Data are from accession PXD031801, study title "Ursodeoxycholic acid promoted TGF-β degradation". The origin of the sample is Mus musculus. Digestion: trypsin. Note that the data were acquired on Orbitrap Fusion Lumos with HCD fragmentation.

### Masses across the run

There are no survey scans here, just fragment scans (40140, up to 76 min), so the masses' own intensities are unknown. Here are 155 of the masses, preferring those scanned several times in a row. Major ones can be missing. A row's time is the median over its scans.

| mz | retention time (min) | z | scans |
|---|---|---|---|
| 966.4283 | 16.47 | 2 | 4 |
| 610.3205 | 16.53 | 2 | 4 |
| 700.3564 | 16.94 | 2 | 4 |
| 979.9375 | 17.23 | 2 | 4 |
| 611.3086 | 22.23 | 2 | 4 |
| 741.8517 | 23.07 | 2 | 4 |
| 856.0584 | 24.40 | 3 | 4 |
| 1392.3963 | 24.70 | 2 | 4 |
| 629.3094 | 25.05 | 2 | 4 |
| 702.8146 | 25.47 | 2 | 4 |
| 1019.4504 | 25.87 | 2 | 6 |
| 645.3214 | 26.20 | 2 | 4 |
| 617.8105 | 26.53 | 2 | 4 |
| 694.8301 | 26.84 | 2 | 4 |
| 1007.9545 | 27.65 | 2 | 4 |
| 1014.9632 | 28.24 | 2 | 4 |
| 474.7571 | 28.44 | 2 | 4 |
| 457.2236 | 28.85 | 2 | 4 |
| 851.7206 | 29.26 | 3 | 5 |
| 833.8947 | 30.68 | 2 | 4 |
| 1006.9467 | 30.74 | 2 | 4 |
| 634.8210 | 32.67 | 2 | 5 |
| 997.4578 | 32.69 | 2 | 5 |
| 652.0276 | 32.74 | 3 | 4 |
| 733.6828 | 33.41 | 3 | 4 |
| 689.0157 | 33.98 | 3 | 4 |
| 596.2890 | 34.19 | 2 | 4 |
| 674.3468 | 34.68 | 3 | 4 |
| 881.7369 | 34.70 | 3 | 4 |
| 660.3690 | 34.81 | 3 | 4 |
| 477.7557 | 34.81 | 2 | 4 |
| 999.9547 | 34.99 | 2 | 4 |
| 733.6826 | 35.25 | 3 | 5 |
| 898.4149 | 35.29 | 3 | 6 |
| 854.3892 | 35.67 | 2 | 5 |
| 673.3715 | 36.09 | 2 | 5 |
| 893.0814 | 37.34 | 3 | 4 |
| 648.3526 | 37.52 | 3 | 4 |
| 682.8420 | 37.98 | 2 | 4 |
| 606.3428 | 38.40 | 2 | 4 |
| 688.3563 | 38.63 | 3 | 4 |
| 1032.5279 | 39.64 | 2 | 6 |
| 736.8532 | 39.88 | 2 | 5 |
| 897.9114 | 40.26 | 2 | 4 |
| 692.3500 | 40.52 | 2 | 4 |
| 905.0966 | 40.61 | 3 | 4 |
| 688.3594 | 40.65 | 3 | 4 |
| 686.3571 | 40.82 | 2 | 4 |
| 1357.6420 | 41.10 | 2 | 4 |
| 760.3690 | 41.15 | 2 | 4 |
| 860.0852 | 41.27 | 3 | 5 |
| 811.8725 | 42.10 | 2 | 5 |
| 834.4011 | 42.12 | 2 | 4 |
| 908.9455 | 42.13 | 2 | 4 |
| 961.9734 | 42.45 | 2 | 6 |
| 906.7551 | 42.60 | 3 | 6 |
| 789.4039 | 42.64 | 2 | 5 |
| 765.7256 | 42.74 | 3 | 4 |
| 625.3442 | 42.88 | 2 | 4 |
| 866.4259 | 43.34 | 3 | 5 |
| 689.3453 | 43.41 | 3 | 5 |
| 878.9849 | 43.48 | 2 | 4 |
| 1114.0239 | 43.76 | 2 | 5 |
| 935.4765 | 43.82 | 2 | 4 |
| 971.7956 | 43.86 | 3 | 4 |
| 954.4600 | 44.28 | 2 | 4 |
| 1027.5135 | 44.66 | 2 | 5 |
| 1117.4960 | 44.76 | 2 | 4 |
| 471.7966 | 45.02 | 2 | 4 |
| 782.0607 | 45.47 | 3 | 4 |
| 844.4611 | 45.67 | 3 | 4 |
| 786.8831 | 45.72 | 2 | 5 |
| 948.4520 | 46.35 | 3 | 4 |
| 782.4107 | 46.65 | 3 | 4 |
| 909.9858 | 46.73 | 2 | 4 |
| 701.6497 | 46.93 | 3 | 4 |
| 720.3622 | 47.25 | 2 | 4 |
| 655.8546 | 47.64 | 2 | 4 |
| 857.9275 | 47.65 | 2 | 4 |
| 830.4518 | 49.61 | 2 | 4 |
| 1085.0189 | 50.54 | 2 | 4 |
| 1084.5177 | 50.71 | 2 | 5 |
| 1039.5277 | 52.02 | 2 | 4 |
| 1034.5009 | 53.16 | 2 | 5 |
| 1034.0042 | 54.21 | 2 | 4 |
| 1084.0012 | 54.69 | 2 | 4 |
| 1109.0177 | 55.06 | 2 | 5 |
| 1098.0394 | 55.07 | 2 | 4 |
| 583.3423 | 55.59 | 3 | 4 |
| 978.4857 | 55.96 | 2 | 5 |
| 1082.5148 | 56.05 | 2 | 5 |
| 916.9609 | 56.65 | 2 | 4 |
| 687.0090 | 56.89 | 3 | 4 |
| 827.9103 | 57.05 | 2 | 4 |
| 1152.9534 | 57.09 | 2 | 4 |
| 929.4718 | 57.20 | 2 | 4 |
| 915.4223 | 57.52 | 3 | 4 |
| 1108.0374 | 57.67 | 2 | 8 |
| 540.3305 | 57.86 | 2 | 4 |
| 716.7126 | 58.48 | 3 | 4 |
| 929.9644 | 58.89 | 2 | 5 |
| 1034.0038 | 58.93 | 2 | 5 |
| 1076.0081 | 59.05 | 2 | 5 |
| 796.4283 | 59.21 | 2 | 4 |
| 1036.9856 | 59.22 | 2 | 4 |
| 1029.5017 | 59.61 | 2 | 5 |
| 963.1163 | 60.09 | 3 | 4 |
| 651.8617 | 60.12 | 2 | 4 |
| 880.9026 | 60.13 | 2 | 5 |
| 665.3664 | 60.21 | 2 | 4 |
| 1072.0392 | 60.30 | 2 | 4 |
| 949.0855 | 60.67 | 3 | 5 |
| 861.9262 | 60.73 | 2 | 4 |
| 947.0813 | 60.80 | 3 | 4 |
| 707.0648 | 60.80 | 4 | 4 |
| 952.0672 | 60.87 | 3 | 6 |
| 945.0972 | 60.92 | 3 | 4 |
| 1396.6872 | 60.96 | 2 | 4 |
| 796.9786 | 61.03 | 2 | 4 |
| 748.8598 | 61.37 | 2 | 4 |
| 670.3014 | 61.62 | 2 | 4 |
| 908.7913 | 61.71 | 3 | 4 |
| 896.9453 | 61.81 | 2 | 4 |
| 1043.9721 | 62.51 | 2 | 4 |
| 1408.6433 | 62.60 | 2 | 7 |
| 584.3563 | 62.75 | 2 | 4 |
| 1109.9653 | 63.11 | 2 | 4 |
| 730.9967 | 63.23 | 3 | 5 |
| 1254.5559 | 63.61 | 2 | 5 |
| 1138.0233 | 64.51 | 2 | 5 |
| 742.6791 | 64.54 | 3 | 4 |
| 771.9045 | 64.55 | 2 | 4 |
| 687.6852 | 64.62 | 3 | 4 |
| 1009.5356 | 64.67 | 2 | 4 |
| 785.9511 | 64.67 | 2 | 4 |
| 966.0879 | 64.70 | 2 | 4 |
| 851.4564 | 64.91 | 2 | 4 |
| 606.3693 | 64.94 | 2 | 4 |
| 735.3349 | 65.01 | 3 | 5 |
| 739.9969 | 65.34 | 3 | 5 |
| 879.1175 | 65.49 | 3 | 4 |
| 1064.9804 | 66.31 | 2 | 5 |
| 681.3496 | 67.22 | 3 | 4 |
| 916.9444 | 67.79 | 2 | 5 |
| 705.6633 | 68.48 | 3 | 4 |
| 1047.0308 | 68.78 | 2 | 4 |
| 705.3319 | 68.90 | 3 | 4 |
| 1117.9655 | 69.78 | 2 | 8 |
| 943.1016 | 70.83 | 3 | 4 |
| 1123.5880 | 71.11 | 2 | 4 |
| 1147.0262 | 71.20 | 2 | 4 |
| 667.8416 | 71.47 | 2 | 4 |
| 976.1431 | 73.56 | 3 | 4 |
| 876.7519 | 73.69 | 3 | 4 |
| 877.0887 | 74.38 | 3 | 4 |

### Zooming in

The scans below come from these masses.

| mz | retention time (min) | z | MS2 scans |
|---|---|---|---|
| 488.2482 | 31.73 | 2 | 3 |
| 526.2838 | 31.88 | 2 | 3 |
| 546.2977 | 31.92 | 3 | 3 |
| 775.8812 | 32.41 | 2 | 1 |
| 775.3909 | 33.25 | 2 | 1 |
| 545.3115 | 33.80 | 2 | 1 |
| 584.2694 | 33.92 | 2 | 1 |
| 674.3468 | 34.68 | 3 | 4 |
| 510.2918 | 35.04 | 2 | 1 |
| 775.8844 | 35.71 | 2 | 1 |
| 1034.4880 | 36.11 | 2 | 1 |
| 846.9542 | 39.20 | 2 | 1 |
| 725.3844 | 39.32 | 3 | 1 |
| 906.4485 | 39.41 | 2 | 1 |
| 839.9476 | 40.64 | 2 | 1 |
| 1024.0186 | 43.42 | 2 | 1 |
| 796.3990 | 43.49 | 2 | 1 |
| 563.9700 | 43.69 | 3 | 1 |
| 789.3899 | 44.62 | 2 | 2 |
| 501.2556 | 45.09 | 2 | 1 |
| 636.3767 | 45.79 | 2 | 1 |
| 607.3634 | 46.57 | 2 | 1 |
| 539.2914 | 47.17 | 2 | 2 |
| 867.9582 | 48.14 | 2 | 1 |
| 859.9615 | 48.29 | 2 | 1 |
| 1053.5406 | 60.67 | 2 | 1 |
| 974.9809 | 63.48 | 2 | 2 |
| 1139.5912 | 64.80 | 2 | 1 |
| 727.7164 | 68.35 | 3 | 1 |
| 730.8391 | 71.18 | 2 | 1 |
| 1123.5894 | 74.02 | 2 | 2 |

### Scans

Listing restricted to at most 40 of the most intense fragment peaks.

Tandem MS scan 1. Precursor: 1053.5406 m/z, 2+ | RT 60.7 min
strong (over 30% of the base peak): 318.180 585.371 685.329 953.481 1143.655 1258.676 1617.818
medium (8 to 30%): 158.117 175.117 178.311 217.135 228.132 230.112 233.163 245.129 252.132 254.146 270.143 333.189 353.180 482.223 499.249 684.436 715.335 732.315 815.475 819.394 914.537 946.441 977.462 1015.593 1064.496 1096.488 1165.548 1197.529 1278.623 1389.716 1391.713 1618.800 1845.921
Peak identities: 175.12 (y1 +R) | 585.37 (y5) | 684.44 (y6 +V) | 815.48 (y7 +M) | 914.54 (y8 +V) | 1015.59 (y9 +T) | 1143.66 (y10 +Q) | 1258.68 (y11 +D) | 1389.72 (y12 +M) | 1618.80 (y14 +N[+0.9840]N) | 1845.92 (y17 +GAV) | 318.18 (b3 +FIG) | 233.16 (a2) | 228.13 (int. GAV) | 230.11 (int. QT)
Ranking:
1. FIGAVN[+0.9840]NMDQTVMVPSLLR, 60%
2. FIGAVNN[+0.9840]MDQTVMVPSLLR, 35%

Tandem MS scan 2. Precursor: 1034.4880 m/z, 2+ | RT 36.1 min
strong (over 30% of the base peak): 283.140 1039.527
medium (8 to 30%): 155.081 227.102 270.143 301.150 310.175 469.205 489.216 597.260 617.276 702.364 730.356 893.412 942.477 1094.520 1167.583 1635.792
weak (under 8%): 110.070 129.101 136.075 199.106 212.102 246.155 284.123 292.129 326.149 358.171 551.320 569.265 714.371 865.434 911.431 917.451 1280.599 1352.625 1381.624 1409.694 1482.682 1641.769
Peak identities: 310.18 (y2 +YK) | 551.32 (y4 +QL) | 714.37 (y5 +Y) | 942.48 (y7 +PM) | 1039.53 (y8 +P) | 1167.58 (y10 +GA) | 1409.69 (y13 +GGQ) | 1635.79 (y15 +PE) | 301.15 (b3 +ATQ) | 129.10 (y1-H2O) | 155.08 (b2-H2O) | 283.14 (b3-H2O) | 284.12 (b3-NH3) | 199.11 (int. PE-CO) | 227.10 (int. PE) | 292.13 (int. YQ) | 469.21 (int. PEGGQ) | 489.22 (int. PPMY) | 617.28 (int. PPMYQ) | 730.36 (int. PPMYQL) | 136.08 (Imm-Y)
Ranking:
1. ATQMPEGGQGAPPMYQLYK as its M+1 isotope, 90%

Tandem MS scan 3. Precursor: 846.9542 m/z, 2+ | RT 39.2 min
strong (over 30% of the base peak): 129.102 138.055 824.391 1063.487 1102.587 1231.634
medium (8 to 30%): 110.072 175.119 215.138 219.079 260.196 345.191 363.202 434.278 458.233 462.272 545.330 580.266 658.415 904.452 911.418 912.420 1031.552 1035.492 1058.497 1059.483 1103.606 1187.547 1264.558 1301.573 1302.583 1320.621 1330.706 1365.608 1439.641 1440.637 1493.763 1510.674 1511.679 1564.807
Peak identities: 260.20 (y2 +IK) | 545.33 (y5 +GDL) | 658.42 (y6 +L) | 1031.55 (y9 +NQM) | 1102.59 (y10 +A) | 1231.63 (y11 +E) | 1330.71 (y12 +V) | 1493.76 (y13 +Y) | 1564.81 (y14 +A) | 363.20 (b3 +KAY) | 462.27 (b4 +V) | 904.45 (b8) | 1035.49 (b9 +M) | 1320.62 (b12 +LGD) | 129.10 (y1-H2O) | 345.19 (b3-H2O) | 434.28 (a4)
Ranking:
1. KAYVEANQMLGDLIK, 99%
Probably mixed in: AM[+15.9949]TDTFTLQAHDQFSPFSSSSGR (3+), giving 175.12 (y1) | 219.08 (b2) | 580.27 (y6) | 824.39 (y8) | 911.42 (y9) | 1301.57 (y12)

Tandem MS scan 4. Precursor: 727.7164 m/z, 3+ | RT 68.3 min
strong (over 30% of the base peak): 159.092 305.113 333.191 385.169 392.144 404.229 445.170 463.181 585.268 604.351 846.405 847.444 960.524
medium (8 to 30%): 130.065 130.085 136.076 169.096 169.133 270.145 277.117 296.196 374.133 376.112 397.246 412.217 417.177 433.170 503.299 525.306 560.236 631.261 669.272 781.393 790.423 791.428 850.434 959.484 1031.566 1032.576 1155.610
Peak identities: 846.41 (y9) | 959.48 (y10 +I) | 1155.61 (y12 +PV) | 585.27 (b5) | 790.42 (y17-NH3++) | 781.39 (b7-H2O)
Ranking:
1. [+26.0157]-IMDQAITVGAPVIGLNDSGGAR, 35%

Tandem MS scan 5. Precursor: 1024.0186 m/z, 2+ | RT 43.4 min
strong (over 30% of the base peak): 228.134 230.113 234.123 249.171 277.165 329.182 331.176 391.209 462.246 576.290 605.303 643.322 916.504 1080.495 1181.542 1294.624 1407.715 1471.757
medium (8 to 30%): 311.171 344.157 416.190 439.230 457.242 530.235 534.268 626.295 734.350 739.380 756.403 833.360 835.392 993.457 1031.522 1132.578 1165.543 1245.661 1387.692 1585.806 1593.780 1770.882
Peak identities: 916.50 (y8) | 1031.52 (y9 +D) | 1132.58 (y10 +T) | 1245.66 (y11 +L) | 1471.76 (y13 +PE) | 1585.81 (y14 +N) | 1770.88 (y16 +NA) | 277.17 (b2 +[+26.0157]-IH) | 391.21 (b3 +N) | 462.25 (b4 +A) | 576.29 (b5 +N) | 249.17 (a2)
Ranking:
1. [+26.0157]-IHNANPELTDGQIQAMLR, 40%

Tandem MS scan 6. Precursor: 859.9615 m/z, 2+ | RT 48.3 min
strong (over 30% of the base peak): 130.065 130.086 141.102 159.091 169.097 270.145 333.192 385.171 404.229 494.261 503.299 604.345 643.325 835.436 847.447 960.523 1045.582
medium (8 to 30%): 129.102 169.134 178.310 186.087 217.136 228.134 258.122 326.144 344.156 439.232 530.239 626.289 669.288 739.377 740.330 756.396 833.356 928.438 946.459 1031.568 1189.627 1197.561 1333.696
Peak identities: no assignments
Ranking: no confident match

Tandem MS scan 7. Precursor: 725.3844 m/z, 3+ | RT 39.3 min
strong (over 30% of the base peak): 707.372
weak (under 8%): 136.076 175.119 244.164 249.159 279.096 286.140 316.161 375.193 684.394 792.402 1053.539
Peak identities: 244.16 (y2 +PK) | 684.39 (y6) | 249.16 (a2) | 136.08 (Imm-Y)
Ranking:
1. YLLDKDDTKDIGLPEITPK, 60%

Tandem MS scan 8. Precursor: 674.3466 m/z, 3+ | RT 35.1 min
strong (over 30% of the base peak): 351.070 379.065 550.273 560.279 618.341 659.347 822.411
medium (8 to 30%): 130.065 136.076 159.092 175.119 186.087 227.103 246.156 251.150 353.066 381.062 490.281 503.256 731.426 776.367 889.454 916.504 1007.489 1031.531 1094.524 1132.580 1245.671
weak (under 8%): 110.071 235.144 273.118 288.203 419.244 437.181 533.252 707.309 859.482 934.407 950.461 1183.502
Peak identities: 175.12 (y1 +R) | 288.20 (y2 +L) | 419.24 (y3 +M) | 490.28 (y4 +A) | 618.34 (y5 +Q) | 731.43 (y6 +I) | 859.48 (y7 +Q) | 916.50 (y8 +G) | 1031.53 (y9 +D) | 1132.58 (y10 +T) | 1245.67 (y11 +L) | 251.15 (b2 +IH) | 550.27 (b5 +NAN) | 776.37 (b7 +PE) | 889.45 (b8 +L) | 533.25 (b5-NH3) | 110.07 (Imm-H)
Ranking:
1. IHNANPELTDGQIQAMLR, 99%

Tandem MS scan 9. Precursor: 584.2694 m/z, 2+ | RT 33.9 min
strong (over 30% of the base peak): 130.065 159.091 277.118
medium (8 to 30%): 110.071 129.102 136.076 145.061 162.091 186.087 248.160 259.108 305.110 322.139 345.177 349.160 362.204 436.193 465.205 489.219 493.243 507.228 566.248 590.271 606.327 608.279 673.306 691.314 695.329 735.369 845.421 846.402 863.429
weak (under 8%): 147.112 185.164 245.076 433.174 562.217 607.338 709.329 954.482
Peak identities: 147.11 (y1 +K) | 248.16 (y2 +T) | 362.20 (y3 +N) | 493.24 (y4 +M) | 606.33 (y5 +L) | 735.37 (y6 +E) | 863.43 (y7 +Q) | 305.11 (b2 +[+42.0106]-DF) | 433.17 (b3 +Q) | 562.22 (b4 +E) | 129.10 (y1-H2O) | 345.18 (y3-NH3) | 845.42 (y7-H2O) | 846.40 (y7-NH3) | 277.12 (a2)
Ranking:
1. [+42.0106]-DFQELMNTK, 85%

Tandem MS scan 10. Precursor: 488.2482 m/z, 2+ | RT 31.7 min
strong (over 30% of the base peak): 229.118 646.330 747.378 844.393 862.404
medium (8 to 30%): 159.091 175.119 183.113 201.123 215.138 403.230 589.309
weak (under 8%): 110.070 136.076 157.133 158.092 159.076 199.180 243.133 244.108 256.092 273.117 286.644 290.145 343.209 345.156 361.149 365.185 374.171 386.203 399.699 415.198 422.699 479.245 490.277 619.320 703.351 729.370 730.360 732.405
Peak identities: 175.12 (y1 +R) | 290.15 (y2 +D) | 403.23 (y3 +L) | 589.31 (y4 +W) | 646.33 (y5 +G) | 747.38 (y6 +T) | 862.40 (y7 +D) | 229.12 (b2 +ID) | 158.09 (y1-NH3) | 273.12 (y2-NH3) | 386.20 (y3-NH3) | 286.64 (y4-NH3++) | 729.37 (y6-H2O) | 365.19 (y6-H2O++) | 844.39 (y7-H2O) | 422.70 (y7-H2O++) | 201.12 (a2) | 479.25 (precursor-H2O++) | 159.08 (int. TG) | 244.11 (int. GW) | 345.16 (int. TGW) | 415.20 (int. WLD) | 159.09 (Imm-W)
Ranking:
1. IDTGWLDR, 99%

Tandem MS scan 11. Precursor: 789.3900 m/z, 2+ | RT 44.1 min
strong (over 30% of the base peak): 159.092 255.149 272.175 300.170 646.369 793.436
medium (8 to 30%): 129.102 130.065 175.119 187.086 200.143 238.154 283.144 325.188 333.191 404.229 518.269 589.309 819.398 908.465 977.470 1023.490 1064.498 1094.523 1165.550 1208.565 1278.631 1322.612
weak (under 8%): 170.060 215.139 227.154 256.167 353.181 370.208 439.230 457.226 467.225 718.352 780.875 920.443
Peak identities: 175.12 (y1 +R) | 646.37 (y5) | 793.44 (y6 +F) | 908.47 (y7 +D) | 1023.49 (y8 +D) | 1094.52 (y9 +A) | 1208.57 (y10 +N) | 1322.61 (y11 +N) | 256.17 (b2 +[+27.9949]-KV) | 370.21 (b3 +N) | 238.15 (b2-H2O) | 353.18 (b3-NH3) | 467.23 (b4-NH3) | 129.10 (a1) | 780.88 (precursor-NH3++) | 325.19 (int. PNL)
Ranking:
1. [+27.9949]-KVNNADDFPNLFR, 60%
2. K[+27.9949]VNNADDFPNLFR, 15%

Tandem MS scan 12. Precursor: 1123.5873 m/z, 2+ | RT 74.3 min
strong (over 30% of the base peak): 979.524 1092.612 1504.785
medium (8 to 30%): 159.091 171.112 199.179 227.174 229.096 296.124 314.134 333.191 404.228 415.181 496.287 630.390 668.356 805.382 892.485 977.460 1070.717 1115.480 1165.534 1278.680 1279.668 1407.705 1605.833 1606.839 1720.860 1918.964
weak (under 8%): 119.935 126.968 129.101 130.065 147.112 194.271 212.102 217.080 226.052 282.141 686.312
Peak identities: 630.39 (y6) | 892.49 (y8 +FD) | 979.52 (y9 +S) | 1092.61 (y10 +L) | 1278.68 (y11 +W) | 1407.71 (y12 +E) | 1504.79 (y13 +P) | 1605.83 (y14 +T) | 1720.86 (y15 +D) | 1918.96 (y17 +PT) | 227.17 (b2 +LL) | 199.18 (a2) | 217.08 (int. TD) | 296.12 (int. PTD-H2O) | 314.13 (int. PTD) | 415.18 (int. TPTD) | 159.09 (Imm-W) | 1606.84 (y14 M+1)
Ranking:
1. LLTPTDTPEWLSFDVTGVVR, 99%

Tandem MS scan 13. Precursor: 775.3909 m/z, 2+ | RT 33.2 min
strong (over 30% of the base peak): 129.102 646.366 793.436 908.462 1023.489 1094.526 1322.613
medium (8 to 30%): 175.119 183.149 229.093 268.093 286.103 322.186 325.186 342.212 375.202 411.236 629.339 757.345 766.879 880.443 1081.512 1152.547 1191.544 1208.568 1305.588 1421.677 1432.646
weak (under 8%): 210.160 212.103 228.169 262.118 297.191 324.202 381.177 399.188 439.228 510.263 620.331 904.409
Peak identities: 175.12 (y1 +R) | 322.19 (y2 +F) | 646.37 (y5 +PNL) | 793.44 (y6 +F) | 908.46 (y7 +D) | 1023.49 (y8 +D) | 1094.53 (y9 +A) | 1208.57 (y10 +N) | 1322.61 (y11 +N) | 1421.68 (y12 +V) | 228.17 (b2 +KV) | 342.21 (b3 +N) | 757.35 (b7) | 904.41 (b8 +F) | 629.34 (y5-NH3) | 1191.54 (y10-NH3) | 1305.59 (y11-NH3) | 210.16 (b2-H2O) | 324.20 (b3-H2O) | 325.19 (b3-NH3) | 439.23 (b4-NH3) | 510.26 (b5-NH3) | 766.88 (precursor-NH3++) | 212.10 (int. PN) | 229.09 (int. NN) | 375.20 (int. NLF)
Ranking:
1. KVNNADDFPNLFR, 99%

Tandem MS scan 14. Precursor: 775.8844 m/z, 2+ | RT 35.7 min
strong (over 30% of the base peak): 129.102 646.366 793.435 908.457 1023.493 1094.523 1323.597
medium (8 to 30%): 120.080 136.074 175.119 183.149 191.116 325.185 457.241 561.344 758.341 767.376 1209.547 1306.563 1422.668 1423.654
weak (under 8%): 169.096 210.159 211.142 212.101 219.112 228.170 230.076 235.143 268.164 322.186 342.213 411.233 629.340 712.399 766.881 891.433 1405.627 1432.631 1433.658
Relative to scan 13, this peptide measures about 0.99 Da heavier. Recurring here: scan 13's b3, y1, y2, y5, y6, y7, y8 and y9. Shifted by that mass: that scan's b7 to 758.34, y10 to 1209.55, y11 to 1323.60, y12 to 1422.67.
Peak identities: 175.12 (y1 +R) | 322.19 (y2 +F) | 646.37 (y5 +PNL) | 793.44 (y6 +F) | 908.46 (y7 +D) | 1023.49 (y8 +D) | 1094.52 (y9 +A) | 1209.55 (y10 +N[+0.9840]) | 1323.60 (y11 +N) | 1422.67 (y12 +V) | 228.17 (b2 +KV) | 342.21 (b3 +N) | 457.24 (b4 +N[+0.9840]) | 758.34 (b7 +ADD) | 629.34 (y5-NH3) | 891.43 (y7-NH3) | 1306.56 (y11-NH3) | 1405.63 (y12-NH3) | 210.16 (b2-H2O) | 211.14 (b2-NH3) | 325.19 (b3-NH3) | 766.88 (precursor-H2O++) | 767.38 (precursor-NH3++) | 212.10 (int. PN) | 230.08 (int. NN[+0.9840]) | 120.08 (Imm-F)
Ranking:
1. KVNN[+0.9840]ADDFPNLFR, 99%

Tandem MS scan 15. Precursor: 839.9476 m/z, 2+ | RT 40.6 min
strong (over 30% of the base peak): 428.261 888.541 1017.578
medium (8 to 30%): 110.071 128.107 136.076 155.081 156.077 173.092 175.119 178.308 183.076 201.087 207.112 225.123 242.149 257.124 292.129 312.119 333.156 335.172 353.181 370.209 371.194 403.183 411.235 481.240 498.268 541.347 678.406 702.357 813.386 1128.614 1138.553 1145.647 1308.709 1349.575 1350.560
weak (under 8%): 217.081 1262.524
Peak identities: 175.12 (y1 +R) | 428.26 (y4 +PGV) | 541.35 (y5 +L) | 678.41 (y6 +H) | 888.54 (y8 +PI) | 1017.58 (y9 +E) | 1145.65 (y10 +Q) | 1308.71 (y11 +Y) | 371.19 (b3 +[+42.0106]-LSQ) | 1138.55 (b9) | 411.24 (y4-NH3) | 1128.61 (y10-NH3) | 225.12 (b2-H2O) | 353.18 (b3-H2O) | 128.11 (a1) | 155.08 (int. PG) | 292.13 (int. QY) | 110.07 (Imm-H) | 136.08 (Imm-Y)
Ranking:
1. [+42.0106]-LSQYQEPIHLPGVR, 45%
2. [+42.0106]-LSQYQEPLHLPGVR, 45%

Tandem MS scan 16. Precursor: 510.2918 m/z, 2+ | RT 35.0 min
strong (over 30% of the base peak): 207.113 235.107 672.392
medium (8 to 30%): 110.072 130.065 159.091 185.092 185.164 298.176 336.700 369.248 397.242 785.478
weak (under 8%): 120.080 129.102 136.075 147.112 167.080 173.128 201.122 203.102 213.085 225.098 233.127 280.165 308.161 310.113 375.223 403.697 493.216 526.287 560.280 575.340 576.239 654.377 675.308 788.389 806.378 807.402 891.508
Peak identities: 147.11 (y1 +K) | 375.22 (y3 +VE) | 575.34 (y5 +SL) | 672.39 (y6 +P) | 336.70 (y6++) | 785.48 (y7 +I) | 235.11 (b2 +SF) | 129.10 (y1-H2O) | 654.38 (y6-H2O) | 207.11 (a2) | 167.08 (int. PS-H2O) | 173.13 (int. SL-CO) | 185.09 (int. PS) | 201.12 (int. SL) | 280.17 (int. IPS-H2O) | 298.18 (int. IPS) | 397.24 (int. PSLV) | 526.29 (int. PSLVE) | 120.08 (Imm-F)
Ranking:
1. SFIPSLVEK, 99%

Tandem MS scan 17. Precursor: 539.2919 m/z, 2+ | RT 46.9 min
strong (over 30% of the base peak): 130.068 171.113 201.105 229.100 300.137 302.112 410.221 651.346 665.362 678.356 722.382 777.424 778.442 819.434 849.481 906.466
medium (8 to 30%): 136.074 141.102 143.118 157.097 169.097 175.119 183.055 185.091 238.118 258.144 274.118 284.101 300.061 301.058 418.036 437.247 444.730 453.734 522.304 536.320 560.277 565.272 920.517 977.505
Peak identities: 175.12 (y1 +R) | 437.25 (y3 +YV) | 536.32 (y4 +V) | 665.36 (y5 +E) | 778.44 (y6 +L) | 849.48 (y7 +A) | 920.52 (y8 +A) | 229.10 (b2 +[+26.0157]-MA) | 300.14 (b3 +A) | 130.07 (a1) | 201.11 (a2) | 136.07 (Imm-Y)
Ranking:
1. [+26.0157]-MAALEVYVR, 85%

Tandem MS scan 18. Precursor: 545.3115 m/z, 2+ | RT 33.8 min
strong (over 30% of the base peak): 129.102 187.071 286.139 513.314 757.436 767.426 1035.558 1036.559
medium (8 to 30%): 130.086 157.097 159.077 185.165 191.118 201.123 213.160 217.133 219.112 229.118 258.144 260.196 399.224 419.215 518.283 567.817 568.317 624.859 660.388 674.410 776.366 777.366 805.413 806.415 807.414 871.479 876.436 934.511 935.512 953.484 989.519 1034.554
Peak identities: 513.31 (y5) | 660.39 (y6 +F) | 757.44 (y7 +P) | 219.11 (b2 +FA) | 191.12 (a2)
Ranking:
1. FAIPFPAAVR as its M+1 isotope, 65%

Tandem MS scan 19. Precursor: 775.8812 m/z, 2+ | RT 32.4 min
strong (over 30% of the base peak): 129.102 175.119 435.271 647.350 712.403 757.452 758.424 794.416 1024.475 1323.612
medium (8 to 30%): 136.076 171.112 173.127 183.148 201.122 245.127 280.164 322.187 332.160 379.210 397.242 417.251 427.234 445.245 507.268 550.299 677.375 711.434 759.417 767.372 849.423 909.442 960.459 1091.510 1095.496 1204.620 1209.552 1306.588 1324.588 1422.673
Same precursor as scan 14, but 3 min earlier. A modification may sit on another residue here, which would move the fragments between the two sites. Shared peaks include that scan's y1, y2, y10, y11 and y12.
Peak identities: 175.12 (y1 +R) | 322.19 (y2 +F) | 435.27 (y3 +L) | 550.30 (y4 +N[+0.9840]) | 647.35 (y5 +P) | 794.42 (y6 +F) | 909.44 (y7 +D) | 1024.48 (y8 +D) | 1095.50 (y9 +A) | 1209.55 (y10 +N) | 1323.61 (y11 +N) | 1422.67 (y12 +V) | 1306.59 (y11-NH3) | 767.37 (precursor-NH3++) | 245.13 (int. FP)
Ranking:
1. KVNNADDFPN[+0.9840]LFR, 99%

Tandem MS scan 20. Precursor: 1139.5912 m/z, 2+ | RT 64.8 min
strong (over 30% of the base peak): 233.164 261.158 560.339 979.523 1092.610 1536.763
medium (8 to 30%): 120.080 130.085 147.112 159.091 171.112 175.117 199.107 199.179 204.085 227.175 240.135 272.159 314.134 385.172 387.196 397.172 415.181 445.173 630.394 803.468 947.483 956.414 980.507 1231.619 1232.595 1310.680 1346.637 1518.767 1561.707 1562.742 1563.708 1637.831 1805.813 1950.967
Peak identities: 175.12 (y1 +R) | 630.39 (y6) | 979.52 (y9 +SFD) | 1092.61 (y10 +L) | 1310.68 (y11 +W[+31.9898]) | 1536.76 (y13 +PE) | 1637.83 (y14 +T) | 1950.97 (y17 +PTD) | 227.18 (b2 +LL) | 1518.77 (y13-H2O) | 199.18 (a2) | 314.13 (int. PTD) | 415.18 (int. TPTD) | 445.17 (int. PEW[+31.9898]) | 120.08 (Imm-F) | 159.09 (Imm-W)
Ranking:
1. LLTPTDTPEW[+31.9898]LSFDVTGVVR, 40%

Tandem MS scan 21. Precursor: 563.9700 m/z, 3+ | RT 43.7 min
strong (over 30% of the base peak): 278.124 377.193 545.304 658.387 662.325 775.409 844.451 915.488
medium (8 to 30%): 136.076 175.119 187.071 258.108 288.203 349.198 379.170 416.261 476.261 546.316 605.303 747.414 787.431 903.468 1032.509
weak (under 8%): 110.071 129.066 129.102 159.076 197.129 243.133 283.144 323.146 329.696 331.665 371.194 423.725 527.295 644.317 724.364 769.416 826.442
Peak identities: 175.12 (y1 +R) | 545.30 (y4 +IT[+27.9949]Q) | 658.39 (y5 +L) | 329.70 (y5++) | 787.43 (y6 +E) | 844.45 (y7 +G) | 915.49 (y8 +A) | 775.41 (b7) | 423.73 (b8++ +A) | 903.47 (b9 +G) | 1032.51 (b10 +E) | 527.30 (y4-H2O) | 769.42 (y6-H2O) | 826.44 (y7-H2O) | 747.41 (a7) | 129.07 (int. AG) | 159.08 (int. DA-CO) | 187.07 (int. DA) | 243.13 (int. EL) | 258.11 (int. T[+27.9949]Q) | 371.19 (int. IT[+27.9949]Q)
Ranking:
1. SVVARFDAGELIT[+27.9949]QR, 40%

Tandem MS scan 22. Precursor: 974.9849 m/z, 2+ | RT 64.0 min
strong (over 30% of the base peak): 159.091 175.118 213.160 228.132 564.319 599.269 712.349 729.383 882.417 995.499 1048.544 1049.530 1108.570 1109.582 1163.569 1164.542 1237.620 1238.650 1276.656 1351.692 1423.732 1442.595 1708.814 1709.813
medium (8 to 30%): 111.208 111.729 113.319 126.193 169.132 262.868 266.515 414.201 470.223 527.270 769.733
Peak identities: 175.12 (y1 +R) | 882.42 (y7) | 995.50 (y8 +I) | 1108.57 (y9 +I) | 1237.62 (y10 +E) | 1708.81 (y14) | 470.22 (b4) | 599.27 (b5 +E) | 712.35 (b6 +L) | 213.16 (a2) | 1109.58 (y9 M+1) | 1709.81 (y14 M+1)
Ranking:
1. [+26.0157]-TLNDELEIIEGMKFDR, 85%

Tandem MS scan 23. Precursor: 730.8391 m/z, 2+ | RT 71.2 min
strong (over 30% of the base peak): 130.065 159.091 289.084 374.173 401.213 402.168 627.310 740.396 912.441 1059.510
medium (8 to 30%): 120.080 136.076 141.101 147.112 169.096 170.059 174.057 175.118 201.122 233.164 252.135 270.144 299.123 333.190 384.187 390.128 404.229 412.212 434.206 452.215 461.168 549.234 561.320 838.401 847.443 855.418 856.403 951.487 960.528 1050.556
Peak identities: 175.12 (y1 +R) | 401.21 (y3 +PE) | 627.31 (y5 +PE) | 740.40 (y6 +L) | 855.42 (y7 +D) | 912.44 (y8 +G) | 1059.51 (y9 +F) | 174.06 (b1 +[+42.0106]-M) | 289.08 (b2 +D) | 402.17 (b3 +L) | 549.23 (b4 +F) | 384.19 (y3-NH3) | 838.40 (y7-NH3) | 374.17 (a3) | 120.08 (Imm-F)
Ranking:
1. [+42.0106]-MDLFGDLPEPER, 99%

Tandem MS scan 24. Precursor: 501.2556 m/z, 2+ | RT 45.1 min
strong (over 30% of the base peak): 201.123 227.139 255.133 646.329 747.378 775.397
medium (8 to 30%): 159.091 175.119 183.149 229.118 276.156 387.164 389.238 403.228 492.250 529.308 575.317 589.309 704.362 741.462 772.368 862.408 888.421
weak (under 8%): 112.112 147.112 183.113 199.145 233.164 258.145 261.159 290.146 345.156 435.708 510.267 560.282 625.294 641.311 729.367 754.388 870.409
Peak identities: 175.12 (y1 +R) | 290.15 (y2 +D) | 403.23 (y3 +L) | 589.31 (y4 +W) | 646.33 (y5 +G) | 747.38 (y6 +T) | 862.41 (y7 +D) | 255.13 (b2 +[+26.0157]-ID) | 729.37 (y6-H2O) | 112.11 (a1) | 227.14 (a2) | 492.25 (precursor-H2O++) | 201.12 (int. LD-CO) | 229.12 (int. LD) | 345.16 (int. TGW) | 159.09 (Imm-W)
Ranking:
1. [+26.0157]-IDTGWLDR, 50%

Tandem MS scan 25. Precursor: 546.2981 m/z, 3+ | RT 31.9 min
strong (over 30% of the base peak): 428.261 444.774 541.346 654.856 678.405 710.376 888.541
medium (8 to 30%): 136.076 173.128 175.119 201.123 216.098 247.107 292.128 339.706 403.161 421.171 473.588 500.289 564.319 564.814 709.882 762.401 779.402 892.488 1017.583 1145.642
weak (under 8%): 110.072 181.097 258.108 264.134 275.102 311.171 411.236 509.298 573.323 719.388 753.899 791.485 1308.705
Peak identities: 175.12 (y1 +R) | 428.26 (y4 +PGV) | 541.35 (y5 +L) | 678.41 (y6 +H) | 339.71 (y6++) | 791.49 (y7 +I) | 888.54 (y8 +P) | 444.77 (y8++) | 1017.58 (y9 +E) | 509.30 (y9++) | 1145.64 (y10 +Q) | 573.32 (y10++) | 1308.71 (y11 +Y) | 654.86 (y11++) | 762.40 (y13++ +SQ) | 201.12 (b2 +LS) | 411.24 (y4-NH3) | 500.29 (y9-H2O++) | 564.32 (y10-H2O++) | 564.81 (y10-NH3++) | 709.88 (y12-H2O++) | 710.38 (y12-NH3++) | 311.17 (b3-H2O) | 173.13 (a2) | 216.10 (int. SQ) | 258.11 (int. QE) | 264.13 (int. QY-CO) | 292.13 (int. QY) | 403.16 (int. YQE-H2O) | 421.17 (int. YQE) | 110.07 (Imm-H) | 136.08 (Imm-Y)
Ranking:
1. LSQYQEPIHLPGVR, 50%
2. LSQYQEPLHLPGVR, 50%

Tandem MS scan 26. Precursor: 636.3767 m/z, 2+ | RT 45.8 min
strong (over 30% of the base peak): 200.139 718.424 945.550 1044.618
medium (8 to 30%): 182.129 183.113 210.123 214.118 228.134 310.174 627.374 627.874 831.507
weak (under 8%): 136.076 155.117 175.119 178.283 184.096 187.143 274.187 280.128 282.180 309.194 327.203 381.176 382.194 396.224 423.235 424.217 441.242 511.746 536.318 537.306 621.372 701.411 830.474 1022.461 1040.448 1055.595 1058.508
Peak identities: 175.12 (y1 +R) | 274.19 (y2 +V) | 621.37 (y5 +SFI) | 718.42 (y6 +P) | 831.51 (y7 +I) | 945.55 (y8 +N) | 1044.62 (y9 +V) | 228.13 (b2 +QV) | 327.20 (b3 +V) | 441.24 (b4 +N) | 210.12 (b2-H2O) | 309.19 (b3-H2O) | 310.17 (b3-NH3) | 423.24 (b4-H2O) | 424.22 (b4-NH3) | 536.32 (b5-H2O) | 537.31 (b5-NH3) | 200.14 (a2) | 627.37 (precursor-H2O++) | 214.12 (int. VN) | 627.87 (precursor-H2O++ M+1)
Ranking:
1. QVVNIPSFIVR, 99%

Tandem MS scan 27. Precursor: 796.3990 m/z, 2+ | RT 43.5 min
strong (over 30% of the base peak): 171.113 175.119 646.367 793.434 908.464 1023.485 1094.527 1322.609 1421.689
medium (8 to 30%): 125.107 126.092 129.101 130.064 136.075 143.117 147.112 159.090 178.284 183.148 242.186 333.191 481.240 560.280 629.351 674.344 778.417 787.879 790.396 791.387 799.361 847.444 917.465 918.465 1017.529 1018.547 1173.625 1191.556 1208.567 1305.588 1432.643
Against scan 13, this peptide measures about 42.02 Da heavier. Shared peaks include scan 13's y5, y6, y7, y8, y9, y10, y11 and y12. Shifted by that mass: scan 13's b7 to 799.36.
Peak identities: 175.12 (y1 +R) | 646.37 (y5) | 793.43 (y6 +F) | 908.46 (y7 +D) | 1023.49 (y8 +D) | 1094.53 (y9 +A) | 1208.57 (y10 +N) | 1322.61 (y11 +N) | 1421.69 (y12 +V) | 171.11 (b1 +[+42.0106]-K) | 799.36 (b7) | 1191.56 (y10-NH3) | 1305.59 (y11-NH3) | 481.24 (b4-NH3) | 143.12 (a1) | 242.19 (a2) | 787.88 (precursor-NH3++)
Ranking:
1. [+42.0106]-KVNNADDFPNLFR, 90%

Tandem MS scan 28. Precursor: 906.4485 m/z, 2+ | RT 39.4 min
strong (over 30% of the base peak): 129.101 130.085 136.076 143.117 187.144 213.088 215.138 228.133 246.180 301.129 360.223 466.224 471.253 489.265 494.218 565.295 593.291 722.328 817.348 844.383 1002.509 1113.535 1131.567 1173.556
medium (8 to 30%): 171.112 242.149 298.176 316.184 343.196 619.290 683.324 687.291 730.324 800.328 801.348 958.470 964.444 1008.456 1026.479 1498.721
Peak identities: no assignments
Ranking: no confident match

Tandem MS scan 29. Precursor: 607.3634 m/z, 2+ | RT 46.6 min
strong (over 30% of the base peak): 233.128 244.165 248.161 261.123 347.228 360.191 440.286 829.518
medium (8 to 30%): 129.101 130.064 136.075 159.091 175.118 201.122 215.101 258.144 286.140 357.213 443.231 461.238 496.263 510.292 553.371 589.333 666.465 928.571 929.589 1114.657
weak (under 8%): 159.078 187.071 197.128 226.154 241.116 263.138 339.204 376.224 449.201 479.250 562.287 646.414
Peak identities: 244.17 (y2 +PK) | 440.29 (y4 +PV) | 553.37 (y5 +L) | 666.47 (y6 +L) | 829.52 (y7 +Y) | 928.57 (y8 +V) | 1114.66 (y10 +N[+0.9840]A) | 215.10 (b2 +VN[+0.9840]) | 286.14 (b3 +A) | 129.10 (y1-H2O) | 226.15 (y2-H2O) | 258.14 (a3) | 376.22 (int. VYL) | 449.20 (int. N[+0.9840]AVY) | 136.08 (Imm-Y)
Ranking:
1. VN[+0.9840]AVYLLPVPK, 99%

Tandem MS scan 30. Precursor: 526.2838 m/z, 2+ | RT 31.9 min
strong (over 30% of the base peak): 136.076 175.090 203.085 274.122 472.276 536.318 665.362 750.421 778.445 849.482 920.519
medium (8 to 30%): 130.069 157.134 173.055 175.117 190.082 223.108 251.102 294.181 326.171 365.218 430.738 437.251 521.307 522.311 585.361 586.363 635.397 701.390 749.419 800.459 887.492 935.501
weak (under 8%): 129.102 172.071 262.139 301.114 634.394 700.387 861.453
Compared with scan 17, this peptide measures about 26.02 Da lighter. Shared peaks include that scan's y1, y3, y4, y5, y6, y7 and y8. Moved by the same mass: that scan's b2 to 203.09, b3 to 274.12.
Peak identities: 175.12 (y1 +R) | 437.25 (y3 +YV) | 536.32 (y4 +V) | 665.36 (y5 +E) | 778.45 (y6 +L) | 849.48 (y7 +A) | 920.52 (y8 +A) | 203.09 (b2 +MA) | 274.12 (b3 +A) | 175.09 (a2) | 136.08 (Imm-Y)
Ranking:
1. MAALEVYVR, 99%

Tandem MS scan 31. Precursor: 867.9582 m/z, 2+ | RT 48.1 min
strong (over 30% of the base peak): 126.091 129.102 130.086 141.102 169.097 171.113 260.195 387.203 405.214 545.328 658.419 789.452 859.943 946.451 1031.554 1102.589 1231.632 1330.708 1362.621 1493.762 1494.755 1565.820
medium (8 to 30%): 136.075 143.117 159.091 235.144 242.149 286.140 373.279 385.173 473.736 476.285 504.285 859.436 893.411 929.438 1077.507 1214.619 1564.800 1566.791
Relative to scan 3, this peptide measures about 42.01 Da heavier. The peaks in common include that scan's y5, y6, y9, y10, y11, y12, y13 and y14. Moved by the same mass: that scan's b3 to 405.21, b4 to 504.29, b8 to 946.45, b9 to 1077.51, b12 to 1362.62.
Peak identities: 260.20 (y2 +IK) | 373.28 (y3 +L) | 545.33 (y5 +GD) | 658.42 (y6 +L) | 789.45 (y7 +M) | 1031.55 (y9 +NQ) | 1102.59 (y10 +A) | 1231.63 (y11 +E) | 1330.71 (y12 +V) | 1493.76 (y13 +Y) | 1564.80 (y14 +A) | 171.11 (b1 +[+42.0106]-K) | 242.15 (b2 +A) | 405.21 (b3 +Y) | 504.29 (b4 +V) | 946.45 (b8) | 473.74 (b8++) | 1077.51 (b9 +M) | 1362.62 (b12 +LGD) | 129.10 (y1-H2O) | 130.09 (y1-NH3) | 1214.62 (y11-NH3) | 387.20 (b3-H2O) | 929.44 (b8-NH3) | 143.12 (a1) | 476.29 (a4) | 859.44 (precursor-NH3++) | 286.14 (int. LGD) | 136.08 (Imm-Y) | 859.94 (precursor-NH3++ M+1) | 1494.76 (y13 M+1)
Ranking:
1. [+42.0106]-KAYVEANQMLGDLIK, 90%

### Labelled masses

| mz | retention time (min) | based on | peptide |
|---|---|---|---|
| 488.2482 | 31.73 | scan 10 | IDTGWLDR |
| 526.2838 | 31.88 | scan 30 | MAALEVYVR |
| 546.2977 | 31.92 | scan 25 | LSQYQEPIHLPGVR (I or L uncertain) |
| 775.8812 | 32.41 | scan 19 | KVNNADDFPN[+0.9840]LFR |
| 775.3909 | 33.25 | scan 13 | KVNNADDFPNLFR |
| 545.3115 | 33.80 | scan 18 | FAIPFPAAVR as its M+1 isotope (uncertain) |
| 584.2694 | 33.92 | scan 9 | [+42.0106]-DFQELMNTK |
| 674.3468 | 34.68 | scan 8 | IHNANPELTDGQIQAMLR |
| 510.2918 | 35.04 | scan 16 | SFIPSLVEK |
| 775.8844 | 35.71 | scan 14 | KVNN[+0.9840]ADDFPNLFR |
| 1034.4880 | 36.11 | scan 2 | ATQMPEGGQGAPPMYQLYK as its M+1 isotope |
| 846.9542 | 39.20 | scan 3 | KAYVEANQMLGDLIK |
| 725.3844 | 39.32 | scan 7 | YLLDKDDTKDIGLPEITPK (uncertain) |
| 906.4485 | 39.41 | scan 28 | unknown |
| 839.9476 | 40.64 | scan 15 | [+42.0106]-LSQYQEPIHLPGVR (I or L uncertain) |
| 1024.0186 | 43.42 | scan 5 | [+26.0157]-IHNANPELTDGQIQAMLR (only a guess) |
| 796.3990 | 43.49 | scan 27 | [+42.0106]-KVNNADDFPNLFR |
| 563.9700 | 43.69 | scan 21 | SVVARFDAGELIT[+27.9949]QR (only a guess) |
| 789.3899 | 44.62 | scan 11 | [+27.9949]-KVNNADDFPNLFR (uncertain) |
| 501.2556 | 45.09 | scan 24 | [+26.0157]-IDTGWLDR (only a guess) |
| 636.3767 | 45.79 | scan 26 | QVVNIPSFIVR |
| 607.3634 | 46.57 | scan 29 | VN[+0.9840]AVYLLPVPK |
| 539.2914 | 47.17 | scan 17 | [+26.0157]-MAALEVYVR |
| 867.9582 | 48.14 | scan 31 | [+42.0106]-KAYVEANQMLGDLIK |
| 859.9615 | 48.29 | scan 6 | unknown |
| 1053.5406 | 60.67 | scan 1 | FIGAVN[+0.9840]NMDQTVMVPSLLR (site uncertain) |
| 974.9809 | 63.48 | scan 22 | [+26.0157]-TLNDELEIIEGMKFDR |
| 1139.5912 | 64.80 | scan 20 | LLTPTDTPEW[+31.9898]LSFDVTGVVR (only a guess) |
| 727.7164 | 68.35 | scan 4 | [+26.0157]-IMDQAITVGAPVIGLNDSGGAR (only a guess) |
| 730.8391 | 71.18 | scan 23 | [+42.0106]-MDLFGDLPEPER |
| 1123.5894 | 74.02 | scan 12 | LLTPTDTPEWLSFDVTGVVR |